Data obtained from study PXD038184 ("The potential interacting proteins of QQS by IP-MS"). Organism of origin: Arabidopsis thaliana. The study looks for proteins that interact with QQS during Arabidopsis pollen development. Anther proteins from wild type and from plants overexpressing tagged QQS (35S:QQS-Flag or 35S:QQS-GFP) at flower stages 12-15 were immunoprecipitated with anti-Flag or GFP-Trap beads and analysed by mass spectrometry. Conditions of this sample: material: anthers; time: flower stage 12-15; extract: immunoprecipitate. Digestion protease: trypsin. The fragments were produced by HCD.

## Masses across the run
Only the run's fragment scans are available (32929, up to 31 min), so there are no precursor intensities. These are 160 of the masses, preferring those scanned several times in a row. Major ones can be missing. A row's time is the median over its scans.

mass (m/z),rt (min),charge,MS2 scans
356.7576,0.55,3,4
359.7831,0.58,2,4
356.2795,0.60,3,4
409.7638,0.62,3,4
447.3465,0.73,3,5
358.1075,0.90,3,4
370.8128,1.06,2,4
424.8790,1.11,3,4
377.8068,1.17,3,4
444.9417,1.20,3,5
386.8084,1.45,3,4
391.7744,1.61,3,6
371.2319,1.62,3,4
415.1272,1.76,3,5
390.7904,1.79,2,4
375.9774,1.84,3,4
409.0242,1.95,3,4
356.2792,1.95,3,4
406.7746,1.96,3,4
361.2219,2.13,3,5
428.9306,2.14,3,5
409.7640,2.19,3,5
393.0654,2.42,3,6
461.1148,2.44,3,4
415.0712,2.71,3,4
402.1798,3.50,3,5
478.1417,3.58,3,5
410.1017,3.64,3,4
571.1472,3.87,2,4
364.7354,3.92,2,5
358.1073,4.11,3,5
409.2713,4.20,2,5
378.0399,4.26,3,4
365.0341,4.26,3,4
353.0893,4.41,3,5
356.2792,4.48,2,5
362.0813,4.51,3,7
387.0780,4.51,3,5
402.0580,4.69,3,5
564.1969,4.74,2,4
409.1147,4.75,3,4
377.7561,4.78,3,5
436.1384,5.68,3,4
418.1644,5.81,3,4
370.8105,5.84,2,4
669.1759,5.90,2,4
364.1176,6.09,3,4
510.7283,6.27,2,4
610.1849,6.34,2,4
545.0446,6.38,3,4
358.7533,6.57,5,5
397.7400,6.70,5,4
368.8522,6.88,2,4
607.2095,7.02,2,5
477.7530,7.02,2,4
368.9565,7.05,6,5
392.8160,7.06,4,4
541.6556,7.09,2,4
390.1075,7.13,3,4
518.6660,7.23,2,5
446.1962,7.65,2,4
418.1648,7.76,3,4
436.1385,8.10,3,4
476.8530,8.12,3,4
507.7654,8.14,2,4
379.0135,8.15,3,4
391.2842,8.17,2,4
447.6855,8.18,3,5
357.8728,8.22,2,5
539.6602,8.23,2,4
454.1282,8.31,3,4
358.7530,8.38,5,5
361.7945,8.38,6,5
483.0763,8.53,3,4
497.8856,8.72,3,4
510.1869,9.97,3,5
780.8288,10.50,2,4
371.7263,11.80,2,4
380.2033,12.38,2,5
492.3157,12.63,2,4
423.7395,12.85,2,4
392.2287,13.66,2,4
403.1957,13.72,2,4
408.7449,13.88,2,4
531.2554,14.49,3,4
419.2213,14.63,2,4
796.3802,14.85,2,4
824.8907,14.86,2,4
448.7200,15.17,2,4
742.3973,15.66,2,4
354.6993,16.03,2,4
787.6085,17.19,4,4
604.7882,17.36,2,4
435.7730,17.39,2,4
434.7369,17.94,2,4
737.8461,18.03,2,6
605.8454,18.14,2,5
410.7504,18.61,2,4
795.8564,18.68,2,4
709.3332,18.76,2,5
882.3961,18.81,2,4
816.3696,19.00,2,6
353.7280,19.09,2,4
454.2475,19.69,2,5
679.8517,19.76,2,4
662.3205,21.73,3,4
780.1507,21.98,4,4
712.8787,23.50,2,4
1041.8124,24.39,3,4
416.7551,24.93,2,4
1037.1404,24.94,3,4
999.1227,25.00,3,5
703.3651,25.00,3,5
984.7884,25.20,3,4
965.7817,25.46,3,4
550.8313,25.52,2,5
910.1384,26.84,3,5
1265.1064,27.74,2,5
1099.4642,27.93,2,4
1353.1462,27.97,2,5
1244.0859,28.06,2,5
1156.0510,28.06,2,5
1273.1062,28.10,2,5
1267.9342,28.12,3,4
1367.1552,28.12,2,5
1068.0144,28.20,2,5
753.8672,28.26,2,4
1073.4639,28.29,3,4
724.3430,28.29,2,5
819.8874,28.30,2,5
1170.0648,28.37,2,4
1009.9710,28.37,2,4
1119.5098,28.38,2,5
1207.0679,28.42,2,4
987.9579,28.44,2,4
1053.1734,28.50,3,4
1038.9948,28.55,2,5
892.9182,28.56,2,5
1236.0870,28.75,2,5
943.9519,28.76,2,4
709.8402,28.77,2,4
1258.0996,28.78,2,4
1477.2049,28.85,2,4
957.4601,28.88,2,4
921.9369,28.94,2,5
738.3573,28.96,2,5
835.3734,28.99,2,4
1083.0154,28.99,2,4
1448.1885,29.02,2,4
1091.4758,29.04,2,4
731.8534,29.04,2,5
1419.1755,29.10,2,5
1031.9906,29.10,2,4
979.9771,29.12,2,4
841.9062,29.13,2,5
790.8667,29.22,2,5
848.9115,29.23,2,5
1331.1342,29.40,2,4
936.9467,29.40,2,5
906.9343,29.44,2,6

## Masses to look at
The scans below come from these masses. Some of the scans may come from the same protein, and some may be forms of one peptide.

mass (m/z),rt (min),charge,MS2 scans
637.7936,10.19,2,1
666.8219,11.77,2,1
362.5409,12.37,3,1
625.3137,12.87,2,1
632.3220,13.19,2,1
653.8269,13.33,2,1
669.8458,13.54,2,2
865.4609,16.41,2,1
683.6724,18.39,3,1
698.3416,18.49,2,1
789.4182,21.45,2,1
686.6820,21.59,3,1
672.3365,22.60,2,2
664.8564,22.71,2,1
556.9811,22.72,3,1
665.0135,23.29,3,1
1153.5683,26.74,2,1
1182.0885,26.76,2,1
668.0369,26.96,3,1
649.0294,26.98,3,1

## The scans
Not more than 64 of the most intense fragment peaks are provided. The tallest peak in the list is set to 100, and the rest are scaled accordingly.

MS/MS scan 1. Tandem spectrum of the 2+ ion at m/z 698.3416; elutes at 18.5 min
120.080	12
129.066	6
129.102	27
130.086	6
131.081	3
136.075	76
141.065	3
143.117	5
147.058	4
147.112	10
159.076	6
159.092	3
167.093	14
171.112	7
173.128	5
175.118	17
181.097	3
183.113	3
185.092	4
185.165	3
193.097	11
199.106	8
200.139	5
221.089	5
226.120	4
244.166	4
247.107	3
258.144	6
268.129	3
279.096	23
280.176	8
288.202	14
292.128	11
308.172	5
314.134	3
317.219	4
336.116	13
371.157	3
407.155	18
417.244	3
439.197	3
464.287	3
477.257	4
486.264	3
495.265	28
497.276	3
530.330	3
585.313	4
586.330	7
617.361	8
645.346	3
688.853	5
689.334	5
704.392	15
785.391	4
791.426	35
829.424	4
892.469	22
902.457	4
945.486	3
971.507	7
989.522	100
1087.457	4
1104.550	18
Ions assigned: y9 at 989.52, Y immonium at 136.08, y7 at 791.43, y9^2 at 495.27, int. YD at 279.10, y8 at 892.47, b4 at 407.16, y10 at 1104.55, y1 at 175.12, y6 at 704.39, y2 at 288.20, int. GYD at 336.12, b3 at 292.13, int. GY-28 at 193.10, int. PT at 199.11, y5 at 617.36, y9-18 at 971.51, int. PT-28 at 171.11, b2 at 129.07, precursor-18^2 at 689.33, int. GY at 221.09, int. PT-18 at 181.10, y3 at 417.24, int. DPT at 314.13, y4 at 530.33, y9-18^2 at 486.26
Shortlist:
* AGYDPTSSSLEIR (prob. 99%)
From: Pyridoxal kinase (PK, Q8W1X2)

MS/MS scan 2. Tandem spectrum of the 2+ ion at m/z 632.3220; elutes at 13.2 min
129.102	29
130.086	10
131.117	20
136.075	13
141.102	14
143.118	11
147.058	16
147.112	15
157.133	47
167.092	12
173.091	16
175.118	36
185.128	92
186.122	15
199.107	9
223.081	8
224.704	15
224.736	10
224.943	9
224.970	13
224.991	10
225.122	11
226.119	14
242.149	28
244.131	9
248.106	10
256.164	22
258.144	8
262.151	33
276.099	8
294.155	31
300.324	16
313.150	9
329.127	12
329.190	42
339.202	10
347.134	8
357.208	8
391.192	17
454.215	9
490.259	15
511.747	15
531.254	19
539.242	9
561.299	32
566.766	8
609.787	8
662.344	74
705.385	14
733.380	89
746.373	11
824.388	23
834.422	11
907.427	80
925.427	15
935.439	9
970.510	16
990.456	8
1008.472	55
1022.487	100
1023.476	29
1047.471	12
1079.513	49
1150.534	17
Ions assigned: b2 at 185.13, y7 at 733.38, y8 at 907.43, y6 at 662.34, y9 at 1008.47, y10 at 1079.51, a2 at 157.13, y1 at 175.12, y2 at 262.15, y5 at 561.30, b3 at 256.16, b5 at 531.25, y3 at 391.19, y11 at 1150.53, int. AT at 173.09, y4 at 490.26, int. ATC(+71.04)-18 at 329.13, b4-18 at 339.20, int. TC(+71.04)-28 at 248.11, y8^2 at 454.22, int. TC(+71.04) at 276.10, b4 at 357.21, y9-18 at 990.46, y11-18^2 at 566.77, int. ATC(+71.04) at 347.13
Shortlist:
* LAATC(+71.04)ATAVESR (prob. 90%)
From: Protein DJ-1 homolog A (DJ1A, Q9FPF0)

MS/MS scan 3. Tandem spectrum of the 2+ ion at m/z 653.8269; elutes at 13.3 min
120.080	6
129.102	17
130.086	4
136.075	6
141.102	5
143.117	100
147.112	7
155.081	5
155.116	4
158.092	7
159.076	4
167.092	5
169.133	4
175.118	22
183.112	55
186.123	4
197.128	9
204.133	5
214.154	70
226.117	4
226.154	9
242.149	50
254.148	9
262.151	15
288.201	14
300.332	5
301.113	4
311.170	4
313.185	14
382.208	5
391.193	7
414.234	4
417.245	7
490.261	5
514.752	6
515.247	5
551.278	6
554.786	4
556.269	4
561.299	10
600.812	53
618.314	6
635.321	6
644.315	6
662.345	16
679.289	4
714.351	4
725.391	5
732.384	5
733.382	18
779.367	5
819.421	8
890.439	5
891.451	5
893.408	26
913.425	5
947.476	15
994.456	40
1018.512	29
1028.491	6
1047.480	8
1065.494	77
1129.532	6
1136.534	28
Against scan 2, this peptide measures about 43.01 Da heavier. The peaks in common include scan 2's y1, y2, y3, y4, y5, y6 and y7.
Ions assigned: a1 at 143.12, y10 at 1065.49, a2 at 214.15, b2 at 242.15, y9 at 994.46, y11 at 1136.53, y8 at 893.41, y1 at 175.12, y7 at 733.38, y6 at 662.35, y2 at 262.15, b3 at 313.19, y5 at 561.30, y10-18 at 1047.48, y1-17 at 158.09, y3 at 391.19, y4 at 490.26, b4 at 414.23
Shortlist:
* (+57.02)-LAATC(+57.02)ATAVESR (prob. 80%)
From: Protein DJ-1 homolog A (DJ1A, Q9FPF0), if the peptide is right

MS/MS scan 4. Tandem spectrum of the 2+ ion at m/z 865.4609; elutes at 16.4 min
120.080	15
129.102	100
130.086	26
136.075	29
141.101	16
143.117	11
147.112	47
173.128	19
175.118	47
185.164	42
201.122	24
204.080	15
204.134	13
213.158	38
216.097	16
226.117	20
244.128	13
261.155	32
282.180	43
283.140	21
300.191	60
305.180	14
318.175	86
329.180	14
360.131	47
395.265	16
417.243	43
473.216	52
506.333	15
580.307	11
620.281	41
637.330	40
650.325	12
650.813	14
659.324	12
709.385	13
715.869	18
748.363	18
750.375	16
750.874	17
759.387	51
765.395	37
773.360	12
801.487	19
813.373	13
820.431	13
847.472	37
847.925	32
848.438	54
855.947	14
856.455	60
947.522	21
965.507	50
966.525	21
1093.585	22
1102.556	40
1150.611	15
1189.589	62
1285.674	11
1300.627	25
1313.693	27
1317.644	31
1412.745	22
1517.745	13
Ions assigned: y1-18 at 129.10, y3 at 318.18, y11 at 1189.59, precursor-18^2 at 856.46, b3 at 300.19, y14^2 at 759.39, y9 at 965.51, y1 at 147.11, y4 at 417.24, b3-18 at 282.18, a2 at 185.16, y10 at 1102.56, y6 at 637.33, b2 at 213.16, y7 at 765.40, y2 at 261.16, y12 at 1317.64, Y immonium at 136.08, b12 at 1313.69, y1-17 at 130.09, y12-17 at 1300.63, int. LS at 201.12, b13 at 1412.75, b10 at 1093.59, b9-18 at 947.52, int. LS-28 at 173.13, y13^2 at 715.87, y7-17 at 748.36, y14-17^2 at 750.87, b4-18 at 395.27, y14-18^2 at 750.38, int. QS at 216.10, b11 at 1150.61, int. SIQ at 329.18, y12-17^2 at 650.81, y2-17 at 244.13, y14 at 1517.75, y12^2 at 659.32, y12-18^2 at 650.33, a12 at 1285.67, y5 at 580.31
Shortlist:
* VLSIQSHTVQGYVGNK (prob. 99%)
From: Pyridoxal kinase (PK, Q8W1X2)

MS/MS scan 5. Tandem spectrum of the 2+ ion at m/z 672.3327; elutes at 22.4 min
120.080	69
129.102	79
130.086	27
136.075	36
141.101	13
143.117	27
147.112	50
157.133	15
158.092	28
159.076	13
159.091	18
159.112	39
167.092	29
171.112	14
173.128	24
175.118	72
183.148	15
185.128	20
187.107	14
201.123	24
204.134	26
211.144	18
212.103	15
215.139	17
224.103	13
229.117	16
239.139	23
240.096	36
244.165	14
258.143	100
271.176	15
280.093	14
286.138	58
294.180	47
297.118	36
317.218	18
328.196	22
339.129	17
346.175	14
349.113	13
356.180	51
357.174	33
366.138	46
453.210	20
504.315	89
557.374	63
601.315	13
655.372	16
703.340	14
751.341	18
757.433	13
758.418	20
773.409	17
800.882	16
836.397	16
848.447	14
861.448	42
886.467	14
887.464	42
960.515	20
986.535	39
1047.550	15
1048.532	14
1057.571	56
Ions assigned: y4 at 504.32, y1-18 at 129.10, F immonium at 120.08, y1 at 147.11, y2 at 294.18, b4-18 at 366.14, y7 at 861.45, b3 at 297.12, b2 at 240.10, y1-17 at 130.09, y8 at 960.52, a2 at 212.10, y9 at 1047.55, b3-17 at 280.09, y11^2 at 601.32
Shortlist:
* (+27.99)-NPGSVNQDPIFK (prob. 85%)
From: Chlorophyll a-b binding protein 4, chloroplastic (LHCA4, P27521)

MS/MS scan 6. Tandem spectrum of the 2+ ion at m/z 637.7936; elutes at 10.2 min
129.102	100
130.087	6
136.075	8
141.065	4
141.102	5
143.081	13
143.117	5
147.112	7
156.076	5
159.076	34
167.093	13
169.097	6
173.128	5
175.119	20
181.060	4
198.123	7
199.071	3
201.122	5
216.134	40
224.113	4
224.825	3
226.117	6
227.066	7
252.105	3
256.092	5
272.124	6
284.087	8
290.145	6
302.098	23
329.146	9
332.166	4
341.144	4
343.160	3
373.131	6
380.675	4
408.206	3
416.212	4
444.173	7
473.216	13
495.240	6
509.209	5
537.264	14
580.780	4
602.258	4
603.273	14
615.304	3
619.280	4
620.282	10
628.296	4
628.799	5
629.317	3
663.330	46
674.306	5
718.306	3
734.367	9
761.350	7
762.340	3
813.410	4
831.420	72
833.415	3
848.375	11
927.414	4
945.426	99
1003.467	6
Ions assigned: y1-18 at 129.10, y9 at 831.42, y7 at 663.33, y2-18 at 216.13, b2 at 143.08, y8 at 734.37, y1 at 147.11, b4 at 444.17, y5 at 495.24, b3 at 272.12, y10 at 1003.47, y1-17 at 130.09, y9^2 at 416.21, int. D(+57.02)PA at 341.14, y9-18 at 813.41, y7^2 at 332.17, int. PASS at 343.16, y4 at 408.21, b8-18 at 762.34
Shortlist:
* AAED(+57.02)PAPASSSSK (prob. 75%)
From: Photosystem I reaction center subunit IV A, chloroplastic (PSAE1, Q9S831), if the peptide is right

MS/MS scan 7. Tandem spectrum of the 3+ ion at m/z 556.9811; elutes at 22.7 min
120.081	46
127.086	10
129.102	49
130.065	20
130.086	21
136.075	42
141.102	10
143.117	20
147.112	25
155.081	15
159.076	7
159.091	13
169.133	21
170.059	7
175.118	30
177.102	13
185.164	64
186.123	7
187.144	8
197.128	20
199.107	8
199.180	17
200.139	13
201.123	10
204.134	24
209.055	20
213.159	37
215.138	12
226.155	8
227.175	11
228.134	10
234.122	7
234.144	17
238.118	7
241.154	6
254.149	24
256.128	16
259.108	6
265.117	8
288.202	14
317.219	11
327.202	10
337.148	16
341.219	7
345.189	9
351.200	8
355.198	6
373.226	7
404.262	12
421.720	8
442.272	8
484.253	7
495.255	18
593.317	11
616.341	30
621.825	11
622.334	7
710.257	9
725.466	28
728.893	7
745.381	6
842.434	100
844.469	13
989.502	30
Ions assigned: y7 at 842.43, a2 at 185.16, F immonium at 120.08, b2 at 213.16, y8 at 989.50, y5 at 616.34, y1 at 175.12, int. GPV at 254.15, y8^2 at 495.26, int. TGP at 256.13, y3 at 404.26, y10^2 at 593.32, y11^2 at 621.83, y7^2 at 421.72, y13^2 at 728.89, int. TGP-18 at 238.12, int. TGPV at 355.20, y6 at 745.38
Shortlist:
* VLLTGPVFPEPDKTR (prob. 99%)
From: UDP-glycosyltransferase 79B2 (UGT79B2, Q9T080) (or a close relative)

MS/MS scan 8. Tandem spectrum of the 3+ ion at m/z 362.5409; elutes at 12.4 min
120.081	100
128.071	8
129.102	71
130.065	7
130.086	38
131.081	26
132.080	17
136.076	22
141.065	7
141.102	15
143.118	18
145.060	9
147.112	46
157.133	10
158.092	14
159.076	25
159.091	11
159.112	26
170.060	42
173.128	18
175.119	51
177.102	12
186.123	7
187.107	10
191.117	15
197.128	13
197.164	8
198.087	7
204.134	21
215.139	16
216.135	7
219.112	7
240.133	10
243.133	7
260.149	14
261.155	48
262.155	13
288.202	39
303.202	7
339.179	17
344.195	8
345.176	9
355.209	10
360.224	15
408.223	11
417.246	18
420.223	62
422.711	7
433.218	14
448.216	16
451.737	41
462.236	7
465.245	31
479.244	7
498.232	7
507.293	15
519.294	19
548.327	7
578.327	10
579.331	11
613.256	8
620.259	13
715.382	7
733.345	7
Ions assigned: F immonium at 120.08, y1-18 at 129.10, y2 at 261.16, y1 at 147.11, y1-17 at 130.09, y2^2 at 131.08, y6 at 715.38
Shortlist:
* KIEGFHINK (prob. 90%)
From: Serine-threonine kinase receptor-associated protein (At1g52730, Q9SSS7)

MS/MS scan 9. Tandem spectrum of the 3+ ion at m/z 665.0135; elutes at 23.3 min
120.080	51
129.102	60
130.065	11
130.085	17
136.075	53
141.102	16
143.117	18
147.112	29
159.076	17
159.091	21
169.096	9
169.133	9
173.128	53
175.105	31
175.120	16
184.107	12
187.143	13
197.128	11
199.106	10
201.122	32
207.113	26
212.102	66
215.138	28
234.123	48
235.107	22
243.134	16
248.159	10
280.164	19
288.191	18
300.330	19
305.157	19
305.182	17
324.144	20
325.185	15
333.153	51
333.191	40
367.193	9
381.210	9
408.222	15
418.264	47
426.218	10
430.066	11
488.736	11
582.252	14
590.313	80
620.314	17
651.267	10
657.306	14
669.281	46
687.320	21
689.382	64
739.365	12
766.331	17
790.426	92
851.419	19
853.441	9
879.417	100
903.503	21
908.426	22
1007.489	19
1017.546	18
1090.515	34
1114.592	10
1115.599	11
Ions assigned: b8 at 879.42, y8 at 790.43, y6 at 590.31, int. PN at 212.10, y7 at 689.38, y1-18 at 129.10, a2 at 173.13, y4 at 418.26, b6 at 669.28, b10 at 1090.52, b2 at 201.12, y1 at 147.11, int. IT at 215.14, y9 at 903.50, a8 at 851.42, y10 at 1017.55, int. GT at 159.08, y3 at 305.18, y1-17 at 130.09, b7 at 766.33, int. LE at 243.13, int. LPN at 325.19, b5 at 582.25, int. IT-28 at 187.14, int. PN-28 at 184.11, b9^2 at 488.74, int. IT-18 at 197.13, y11 13C at 1115.60, y11 at 1114.59, y2 at 248.16, b6-18 at 651.27
Shortlist:
* SLEDHSPLPNITVGDIGTK (prob. 99%)
From: Peroxisomal acyl-coenzyme A oxidase 1 (ACX1, O65202)

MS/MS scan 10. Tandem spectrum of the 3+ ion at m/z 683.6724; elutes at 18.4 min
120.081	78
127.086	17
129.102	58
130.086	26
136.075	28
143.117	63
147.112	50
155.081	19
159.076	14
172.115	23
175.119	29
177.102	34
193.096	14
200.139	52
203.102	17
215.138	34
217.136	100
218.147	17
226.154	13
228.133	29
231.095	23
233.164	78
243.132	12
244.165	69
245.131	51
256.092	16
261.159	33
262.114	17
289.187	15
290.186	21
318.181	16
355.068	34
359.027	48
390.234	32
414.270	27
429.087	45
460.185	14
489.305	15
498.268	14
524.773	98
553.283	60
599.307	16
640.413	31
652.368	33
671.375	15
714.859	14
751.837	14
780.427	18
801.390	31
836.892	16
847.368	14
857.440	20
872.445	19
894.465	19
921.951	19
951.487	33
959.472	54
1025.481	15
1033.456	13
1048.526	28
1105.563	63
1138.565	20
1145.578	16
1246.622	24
Ions assigned: a2 at 217.14, y1-18 at 129.10, y9 at 959.47, b2 at 245.13, y1 at 147.11, y1-17 at 130.09, y12 at 1246.62, y8 at 872.45, y11 at 1145.58, y5 at 599.31, y4 at 498.27
Shortlist:
* MLVGC(+57.02)E(+14.02)VTSVSATTTHVDK (prob. 35%)
From: NAD(P)-binding Rossmann-fold superfamily protein (At3g20790, A0A384L043), if the peptide is right

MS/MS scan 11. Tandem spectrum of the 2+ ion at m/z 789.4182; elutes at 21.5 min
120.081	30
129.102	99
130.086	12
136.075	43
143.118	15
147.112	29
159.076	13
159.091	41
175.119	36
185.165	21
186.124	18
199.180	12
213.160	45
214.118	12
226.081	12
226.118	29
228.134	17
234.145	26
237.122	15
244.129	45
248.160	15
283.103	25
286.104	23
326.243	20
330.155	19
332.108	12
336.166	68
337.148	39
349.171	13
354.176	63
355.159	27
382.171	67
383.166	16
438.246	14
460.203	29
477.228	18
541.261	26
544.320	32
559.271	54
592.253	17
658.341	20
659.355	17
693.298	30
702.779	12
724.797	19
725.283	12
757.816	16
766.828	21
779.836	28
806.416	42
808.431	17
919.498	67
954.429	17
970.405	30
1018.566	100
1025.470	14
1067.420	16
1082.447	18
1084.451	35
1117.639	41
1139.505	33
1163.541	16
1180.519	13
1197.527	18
Ions assigned: b2 at 213.16, Y immonium at 136.08, y1 at 175.12, y11 at 1139.51, a2 at 185.17, b3 at 326.24, y9 at 954.43, y10 at 1025.47
Shortlist:
* LVLINANAYSEGTGR (prob. 90%)
From: Alpha/beta hydrolase domain-containing protein VTE7 (VTE7, Q84JL7)
Probably co-isolated: SEDKVVIFDLQQR, charge 2, m/z 788.92; its peaks: b3 at 332.11, b4 at 460.20, y4 at 544.32, b5 at 559.27, b6 at 658.34, y6 at 806.42, y7 at 919.50, y8 at 1018.57, y9 at 1117.64

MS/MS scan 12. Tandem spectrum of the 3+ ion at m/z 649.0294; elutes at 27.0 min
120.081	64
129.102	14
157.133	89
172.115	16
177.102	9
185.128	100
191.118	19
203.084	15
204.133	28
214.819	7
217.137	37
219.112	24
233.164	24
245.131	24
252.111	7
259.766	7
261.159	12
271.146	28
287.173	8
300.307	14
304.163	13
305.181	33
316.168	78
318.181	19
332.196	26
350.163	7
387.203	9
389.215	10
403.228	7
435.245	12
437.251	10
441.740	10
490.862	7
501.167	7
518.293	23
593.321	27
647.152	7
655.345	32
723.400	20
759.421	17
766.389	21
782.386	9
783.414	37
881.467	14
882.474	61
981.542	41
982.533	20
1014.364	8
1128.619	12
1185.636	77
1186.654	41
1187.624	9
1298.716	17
Ions assigned: b2 at 185.13, a2 at 157.13, b3 at 316.17, y11 at 1185.64, F immonium at 120.08, y8 at 882.47, y9 at 981.54, int. ML-28 at 217.14, y7 at 783.41, y3 at 305.18, y6 at 655.35, y2 at 204.13, y11^2 at 593.32, int. LAF at 332.20, int. FL-28 at 233.16, int. AF at 219.11, int. ML at 245.13, y5 at 518.29, y7-17 at 766.39, y13^2 at 723.40, int. AF-28 at 191.12, int. FLG at 318.18, y12 at 1298.72, int. AM at 203.08, y1-18 at 129.10, int. GFV at 304.16, int. FL at 261.16, y10 at 1128.62, int. AFLG at 389.22, y8^2 at 441.74, int. AMLA at 387.20, y3-18 at 287.17
Shortlist:
* LAMLAFLGFVVQHNVTGK (prob. 99%)
From: Chlorophyll a-b binding protein 4, chloroplastic (LHCA4, P27521)

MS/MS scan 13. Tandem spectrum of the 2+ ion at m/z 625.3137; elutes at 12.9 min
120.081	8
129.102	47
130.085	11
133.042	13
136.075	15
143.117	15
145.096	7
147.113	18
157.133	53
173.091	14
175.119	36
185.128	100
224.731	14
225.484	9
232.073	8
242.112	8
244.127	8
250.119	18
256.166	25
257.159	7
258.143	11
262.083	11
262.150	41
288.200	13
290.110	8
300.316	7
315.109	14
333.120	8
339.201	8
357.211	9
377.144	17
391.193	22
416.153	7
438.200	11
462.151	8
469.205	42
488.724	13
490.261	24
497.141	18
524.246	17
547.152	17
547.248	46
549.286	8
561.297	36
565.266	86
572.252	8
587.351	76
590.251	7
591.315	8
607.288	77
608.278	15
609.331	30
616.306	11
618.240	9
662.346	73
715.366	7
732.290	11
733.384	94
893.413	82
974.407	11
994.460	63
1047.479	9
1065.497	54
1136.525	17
Compared with scan 2, the neutral mass is about 14.02 Da lighter. Shared peaks include scan 2's b4, y1, y2, y3, y4, y5, y6 and y7. Moved by the same mass: scan 2's y8 to 893.41, y9 to 994.46, y10 to 1065.50, y11 to 1136.53.
Ions assigned: b2 at 185.13, y7 at 733.38, y8 at 893.41, y6 at 662.35, y9 at 994.46, y10 at 1065.50, a2 at 157.13, y2 at 262.15, y5 at 561.30, y1 at 175.12, b3 at 256.17, y4 at 490.26, y3 at 391.19, y10-18^2 at 524.25, y11 at 1136.53, int. AT at 173.09, int. ATC(+57.02)-18 at 315.11, y9-18^2 at 488.72, C(cam) immonium at 133.04, y8-18^2 at 438.20, int. TC(+57.02) at 262.08, precursor-18^2 at 616.31, y10-18 at 1047.48, b4 at 357.21, b4-18 at 339.20, int. ATC(+57.02) at 333.12, int. C(+57.02)A at 232.07, int. AAT at 244.13, y7-18 at 715.37, int. AT-28 at 145.10
Shortlist:
* LAATC(+57.02)ATAVESR (prob. 99%)
From: Protein DJ-1 homolog A (DJ1A, Q9FPF0)

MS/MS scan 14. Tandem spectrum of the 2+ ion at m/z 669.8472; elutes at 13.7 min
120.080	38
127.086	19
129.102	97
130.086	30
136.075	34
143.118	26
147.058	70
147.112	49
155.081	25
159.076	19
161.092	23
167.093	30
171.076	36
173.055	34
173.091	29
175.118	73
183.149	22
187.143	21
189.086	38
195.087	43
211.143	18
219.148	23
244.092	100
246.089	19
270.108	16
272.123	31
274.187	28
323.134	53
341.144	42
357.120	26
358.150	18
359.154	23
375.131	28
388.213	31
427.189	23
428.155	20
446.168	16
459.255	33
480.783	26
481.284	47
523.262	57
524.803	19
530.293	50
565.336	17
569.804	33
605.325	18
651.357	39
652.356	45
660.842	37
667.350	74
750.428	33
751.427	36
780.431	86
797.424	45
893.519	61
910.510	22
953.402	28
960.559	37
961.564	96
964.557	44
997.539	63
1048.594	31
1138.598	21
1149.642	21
Ions assigned: y1-18 at 129.10, y8 at 780.43, y7 at 667.35, y9 at 893.52, y6 at 530.29, y1 at 147.11, y10 at 964.56, precursor-18^2 at 660.84, y5 at 459.26, y11^2 at 569.80, y4 at 388.21, y1-17 at 130.09, a2 at 173.09, b3 at 375.13, b3-18 at 357.12, y11 at 1138.60, b4-18 at 428.16, y12^2 at 605.33, b4 at 446.17
Shortlist:
* EAC(+71.04)AILHAAGPSK (prob. 75%)
From: Pyridoxal kinase (PK, Q8W1X2), if the peptide is right

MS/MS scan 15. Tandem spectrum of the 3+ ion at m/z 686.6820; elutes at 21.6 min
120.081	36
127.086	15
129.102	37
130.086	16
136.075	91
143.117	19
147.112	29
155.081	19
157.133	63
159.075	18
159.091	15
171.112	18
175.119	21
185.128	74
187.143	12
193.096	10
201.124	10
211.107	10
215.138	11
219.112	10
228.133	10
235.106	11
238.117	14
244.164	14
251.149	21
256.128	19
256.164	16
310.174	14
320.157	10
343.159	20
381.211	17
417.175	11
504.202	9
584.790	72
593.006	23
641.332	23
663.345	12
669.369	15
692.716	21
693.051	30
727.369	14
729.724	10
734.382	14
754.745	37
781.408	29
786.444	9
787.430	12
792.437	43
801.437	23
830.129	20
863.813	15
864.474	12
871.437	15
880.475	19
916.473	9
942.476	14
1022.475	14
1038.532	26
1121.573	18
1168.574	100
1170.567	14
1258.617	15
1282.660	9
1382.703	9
Ions assigned: y11 at 1168.57, b2 at 185.13, y11^2 at 584.79, a2 at 157.13, y1-18 at 129.10, F immonium at 120.08, y1 at 147.11, y12^2 at 641.33, y1-17 at 130.09, b3 at 256.16, y8 at 871.44, y9 at 942.48, y7 at 734.38, y14^2 at 727.37, y6 at 663.35, int. FAT at 320.16, y13 at 1382.70
Shortlist:
* LAASDFATLPEAHAC(+71.04)TAGLK (prob. 70%)
From: Peroxisomal acyl-coenzyme A oxidase 1 (ACX1, O65202), if the peptide is right

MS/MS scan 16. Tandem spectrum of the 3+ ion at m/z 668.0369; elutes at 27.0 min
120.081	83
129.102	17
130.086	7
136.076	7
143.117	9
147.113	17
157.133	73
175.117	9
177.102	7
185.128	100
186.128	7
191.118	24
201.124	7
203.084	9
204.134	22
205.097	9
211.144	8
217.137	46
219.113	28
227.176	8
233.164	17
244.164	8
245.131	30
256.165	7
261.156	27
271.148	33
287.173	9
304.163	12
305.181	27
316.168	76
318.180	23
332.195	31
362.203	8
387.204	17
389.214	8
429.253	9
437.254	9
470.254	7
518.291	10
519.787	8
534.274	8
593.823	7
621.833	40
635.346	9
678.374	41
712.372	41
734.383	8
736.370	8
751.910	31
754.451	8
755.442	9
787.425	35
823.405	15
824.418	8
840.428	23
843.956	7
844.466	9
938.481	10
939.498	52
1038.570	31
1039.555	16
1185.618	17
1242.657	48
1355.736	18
Against scan 12, this peptide measures about 57.02 Da heavier. Shared peaks include scan 12's b2, b3, y2, y3 and y5. Shifted by that mass, divided by the ion's charge: scan 12's y6 to 712.37, y7 to 840.43, y8 to 939.50, y8^2 to 470.25, y9 to 1038.57.
Ions assigned: b2 at 185.13, F immonium at 120.08, b3 at 316.17, a2 at 157.13, y8 at 939.50, y11 at 1242.66, int. ML-28 at 217.14, y12^2 at 678.37, y6 at 712.37, y11^2 at 621.83, y14^2 at 787.43, int. LAF at 332.20, y9 at 1038.57, y13^2 at 751.91, int. ML at 245.13, int. AF at 219.11, y3 at 305.18, int. AF-28 at 191.12, y7 at 840.43, int. FLG at 318.18, y2 at 204.13, y12 at 1355.74, y1-18 at 129.10, int. AMLA at 387.20, y1 at 147.11, y7-17 at 823.41, int. GFV at 304.16, y5 at 518.29, int. GF at 205.10, b4 at 429.25, int. AM at 203.08, y3-18 at 287.17, b13-17^2 at 734.38, y9^2 at 519.79, int. GF-28 at 177.10, y8^2 at 470.25, int. VT at 201.12, y15^2 at 843.96, y1-17 at 130.09
Shortlist:
* LAMLAFLGFVVQH(+57.02)NVTGK (prob. 90%)
From: Chlorophyll a-b binding protein 4, chloroplastic (LHCA4, P27521)

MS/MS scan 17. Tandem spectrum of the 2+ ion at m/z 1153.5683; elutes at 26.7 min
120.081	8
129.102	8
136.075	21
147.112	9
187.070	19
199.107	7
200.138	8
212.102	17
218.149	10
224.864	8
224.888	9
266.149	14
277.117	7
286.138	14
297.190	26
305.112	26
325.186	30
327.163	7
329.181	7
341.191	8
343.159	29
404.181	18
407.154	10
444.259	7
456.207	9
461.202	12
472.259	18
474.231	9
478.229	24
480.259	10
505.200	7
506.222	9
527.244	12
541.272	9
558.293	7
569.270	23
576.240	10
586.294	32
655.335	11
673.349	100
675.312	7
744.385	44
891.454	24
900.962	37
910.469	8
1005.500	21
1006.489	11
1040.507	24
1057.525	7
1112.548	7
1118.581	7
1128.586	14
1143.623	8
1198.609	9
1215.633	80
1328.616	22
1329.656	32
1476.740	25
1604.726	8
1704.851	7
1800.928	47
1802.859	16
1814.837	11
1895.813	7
Ions assigned: y6 at 673.35, y11 at 1215.63, y17 at 1800.93, y7 at 744.39, y17^2 at 900.96, int. PGGIFN at 586.29, int. NPL at 325.19, b4 at 343.16, y13 at 1476.74, y8 at 891.45, a5 at 478.23, y9 at 1005.50, Y immonium at 136.08, b2 at 187.07, int. NP at 212.10, b3 at 286.14, int. PTQEA at 527.24, y6-18 at 655.34, y2 at 218.15, int. PTQE at 456.21, b5 at 506.22, y1 at 147.11, y11-17 at 1198.61, F immonium at 120.08, y1-18 at 129.10, y2-18 at 200.14, y3-18 at 329.18, y10 at 1118.58, int. PT at 199.11, int. PTQ at 327.16
Shortlist:
* GEVGYPGGIFNPLNFAPTQEAK (prob. 90%)
From: Chlorophyll a-b binding protein 4, chloroplastic (LHCA4, P27521)

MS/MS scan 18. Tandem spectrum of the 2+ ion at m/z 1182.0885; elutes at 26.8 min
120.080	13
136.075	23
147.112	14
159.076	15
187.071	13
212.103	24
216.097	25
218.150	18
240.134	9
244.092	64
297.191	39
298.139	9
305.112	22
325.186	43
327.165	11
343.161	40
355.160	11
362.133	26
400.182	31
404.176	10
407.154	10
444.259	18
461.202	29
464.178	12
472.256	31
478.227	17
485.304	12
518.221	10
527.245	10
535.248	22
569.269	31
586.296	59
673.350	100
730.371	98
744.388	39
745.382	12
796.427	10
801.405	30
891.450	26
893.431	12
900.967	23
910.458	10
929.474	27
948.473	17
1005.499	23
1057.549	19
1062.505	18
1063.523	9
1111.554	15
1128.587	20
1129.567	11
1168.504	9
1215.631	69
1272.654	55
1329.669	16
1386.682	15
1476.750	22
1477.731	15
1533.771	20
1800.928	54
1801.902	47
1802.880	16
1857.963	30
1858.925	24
Compared with scan 17, the neutral mass is about 57.04 Da heavier. The peaks in common include that scan's y6, y7, y8, y9, y11, y13, y17 and y17^2.
Ions assigned: y6 at 673.35, y11 at 1215.63, b2 at 244.09, int. PGGIFN at 586.30, y17 at 1800.93, int. NPL at 325.19, b3 at 343.16, y7 at 744.39, int. IFNP at 472.26, b4 at 400.18, y8 at 891.45, a2 at 216.10, int. NP at 212.10, y17^2 at 900.97, Y immonium at 136.08, y9 at 1005.50, y13 at 1476.75, y2 at 218.15, y12 at 1329.67, y1 at 147.11, F immonium at 120.08, int. PTQ at 327.17, int. PTQEA at 527.25
Shortlist:
* (+57.02)-GEVGYPGGIFNPLNFAPTQEAK (prob. 60%)
* GE(+57.02)VGYPGGIFNPLNFAPTQEAK (prob. 10%)
The peaks do not settle the modification site.
From: Chlorophyll a-b binding protein 4, chloroplastic (LHCA4, P27521), if the peptide is right

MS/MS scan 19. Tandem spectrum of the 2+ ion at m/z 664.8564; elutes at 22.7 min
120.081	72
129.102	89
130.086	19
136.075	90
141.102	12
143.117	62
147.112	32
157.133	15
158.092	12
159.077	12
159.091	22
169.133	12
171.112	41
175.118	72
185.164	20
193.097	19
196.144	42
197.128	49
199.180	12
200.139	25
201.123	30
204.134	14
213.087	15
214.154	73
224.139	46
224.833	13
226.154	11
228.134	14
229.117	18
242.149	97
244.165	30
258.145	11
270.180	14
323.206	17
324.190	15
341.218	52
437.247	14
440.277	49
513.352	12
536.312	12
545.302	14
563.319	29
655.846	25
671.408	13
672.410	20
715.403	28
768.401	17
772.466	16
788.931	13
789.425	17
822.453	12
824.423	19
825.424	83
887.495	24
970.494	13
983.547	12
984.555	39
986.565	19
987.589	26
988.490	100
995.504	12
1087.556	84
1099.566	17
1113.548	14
Ions assigned: y8 at 988.49, b2 at 242.15, Y immonium at 136.08, y9 at 1087.56, y7 at 825.42, a2 at 214.15, y1 at 175.12, b3 at 341.22, b2-18 at 224.14, precursor-18^2 at 655.85, y6 at 768.40, b3-18 at 323.21, b3-17 at 324.19, y3 at 437.25, y1-17 at 158.09, y4 at 536.31, int. GT at 159.08
Shortlist:
* QLVYGTMVYVR (prob. 99%)
From: Peroxisomal acyl-coenzyme A oxidase 1 (ACX1, O65202) (or a close relative)

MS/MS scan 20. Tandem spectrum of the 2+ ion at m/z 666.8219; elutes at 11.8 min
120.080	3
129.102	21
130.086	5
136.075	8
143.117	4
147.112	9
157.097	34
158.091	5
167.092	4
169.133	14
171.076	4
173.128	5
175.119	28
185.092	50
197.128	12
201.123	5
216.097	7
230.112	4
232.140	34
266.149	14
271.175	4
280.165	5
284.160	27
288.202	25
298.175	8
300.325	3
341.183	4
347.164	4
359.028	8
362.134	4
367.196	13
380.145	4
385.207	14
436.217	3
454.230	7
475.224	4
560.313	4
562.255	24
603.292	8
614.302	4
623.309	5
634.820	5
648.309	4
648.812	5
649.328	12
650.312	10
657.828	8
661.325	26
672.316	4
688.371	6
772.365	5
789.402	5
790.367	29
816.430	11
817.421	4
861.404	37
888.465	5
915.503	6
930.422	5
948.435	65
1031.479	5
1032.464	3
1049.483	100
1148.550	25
Ions assigned: y10 at 1049.48, y9 at 948.44, b2 at 185.09, y8 at 861.40, y2 at 232.14, a2 at 157.10, y7 at 790.37, y1 at 175.12, b3 at 284.16, y6 at 661.33, y11 at 1148.55, y5 at 562.26, b4 at 385.21, b3-18 at 266.15, int. PV-28 at 169.13, b4-18 at 367.20, int. PV at 197.13, int. PVT at 298.18, b5-18 at 454.23, int. SQ at 216.10, y10-18 at 1031.48, y1-17 at 158.09, int. VT-28 at 173.13, y12^2 at 623.31, int. VT at 201.12, int. PVT-18 at 280.17, y9-18 at 930.42, y4 at 475.22, b7 at 672.32, y12-18^2 at 614.30, y3 at 347.16, y10-17 at 1032.46
Shortlist:
* SPVTSAEVSQDGR (prob. 99%)
From: Serine-threonine kinase receptor-associated protein (At1g52730, Q9SSS7)

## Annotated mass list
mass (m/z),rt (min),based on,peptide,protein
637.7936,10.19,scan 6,AAED(+57.02)PAPASSSSK (uncertain),"PSAE1, if the peptide is right"
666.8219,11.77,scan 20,SPVTSAEVSQDGR,Serine-threonine kinase receptor-associated protein (Q9SSS7)
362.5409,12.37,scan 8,KIEGFHINK,Serine-threonine kinase receptor-associated protein (Q9SSS7)
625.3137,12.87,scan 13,LAATC(+57.02)ATAVESR,DJ1A
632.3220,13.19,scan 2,LAATC(+71.04)ATAVESR,DJ1A
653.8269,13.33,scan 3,(+57.02)-LAATC(+57.02)ATAVESR (uncertain),"DJ1A, if the peptide is right"
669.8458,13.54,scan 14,EAC(+71.04)AILHAAGPSK (uncertain),"PK, if the peptide is right"
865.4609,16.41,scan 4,VLSIQSHTVQGYVGNK,PK
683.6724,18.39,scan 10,MLVGC(+57.02)E(+14.02)VTSVSATTTHVDK (only a guess),"NAD(P)-binding Rossmann-fold superfamily protein (A0A384L043), if the peptide is right"
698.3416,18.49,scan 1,AGYDPTSSSLEIR,PK
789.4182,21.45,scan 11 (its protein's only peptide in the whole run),LVLINANAYSEGTGR,VTE7 (rests on one peptide)
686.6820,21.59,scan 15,LAASDFATLPEAHAC(+71.04)TAGLK (uncertain),"ACX1, if the peptide is right"
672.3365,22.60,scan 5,(+27.99)-NPGSVNQDPIFK,LHCA4
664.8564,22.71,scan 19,QLVYGTMVYVR,ACX1 (or a close relative)
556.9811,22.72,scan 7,VLLTGPVFPEPDKTR,UGT79B2 (or a close relative)
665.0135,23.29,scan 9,SLEDHSPLPNITVGDIGTK,ACX1
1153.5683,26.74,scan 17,GEVGYPGGIFNPLNFAPTQEAK,LHCA4
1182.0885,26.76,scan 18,(+57.02)-GEVGYPGGIFNPLNFAPTQEAK (uncertain),"LHCA4, if the peptide is right"
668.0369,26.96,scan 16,LAMLAFLGFVVQH(+57.02)NVTGK,LHCA4
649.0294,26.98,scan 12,LAMLAFLGFVVQHNVTGK,LHCA4

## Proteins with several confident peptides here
- Scans 1 and 4: 2 peptides of Pyridoxal kinase (PK, Q8W1X2). These scans cover residues 18-33 and 276-288 of its 309 residues. Scan 14 may belong here too.
- Scans 5, 12, 16 and 17: 3 peptides of Chlorophyll a-b binding protein 4, chloroplastic (LHCA4, P27521). These scans cover residues 163-174, 181-202 and 211-228 of its 251 residues. Scan 18 may belong here too.
- Scans 8 and 20: 2 peptides of Serine-threonine kinase receptor-associated protein (At1g52730, Q9SSS7). These scans cover residues 188-200 and 324-332 of its 343 residues.
- Scans 9 and 19: 2 peptides of Peroxisomal acyl-coenzyme A oxidase 1 (ACX1, O65202). These scans cover residues 210-228 and 275-285 of its 664 residues. 1 of the peptides could also come from a close relative. Scan 15 may belong here too.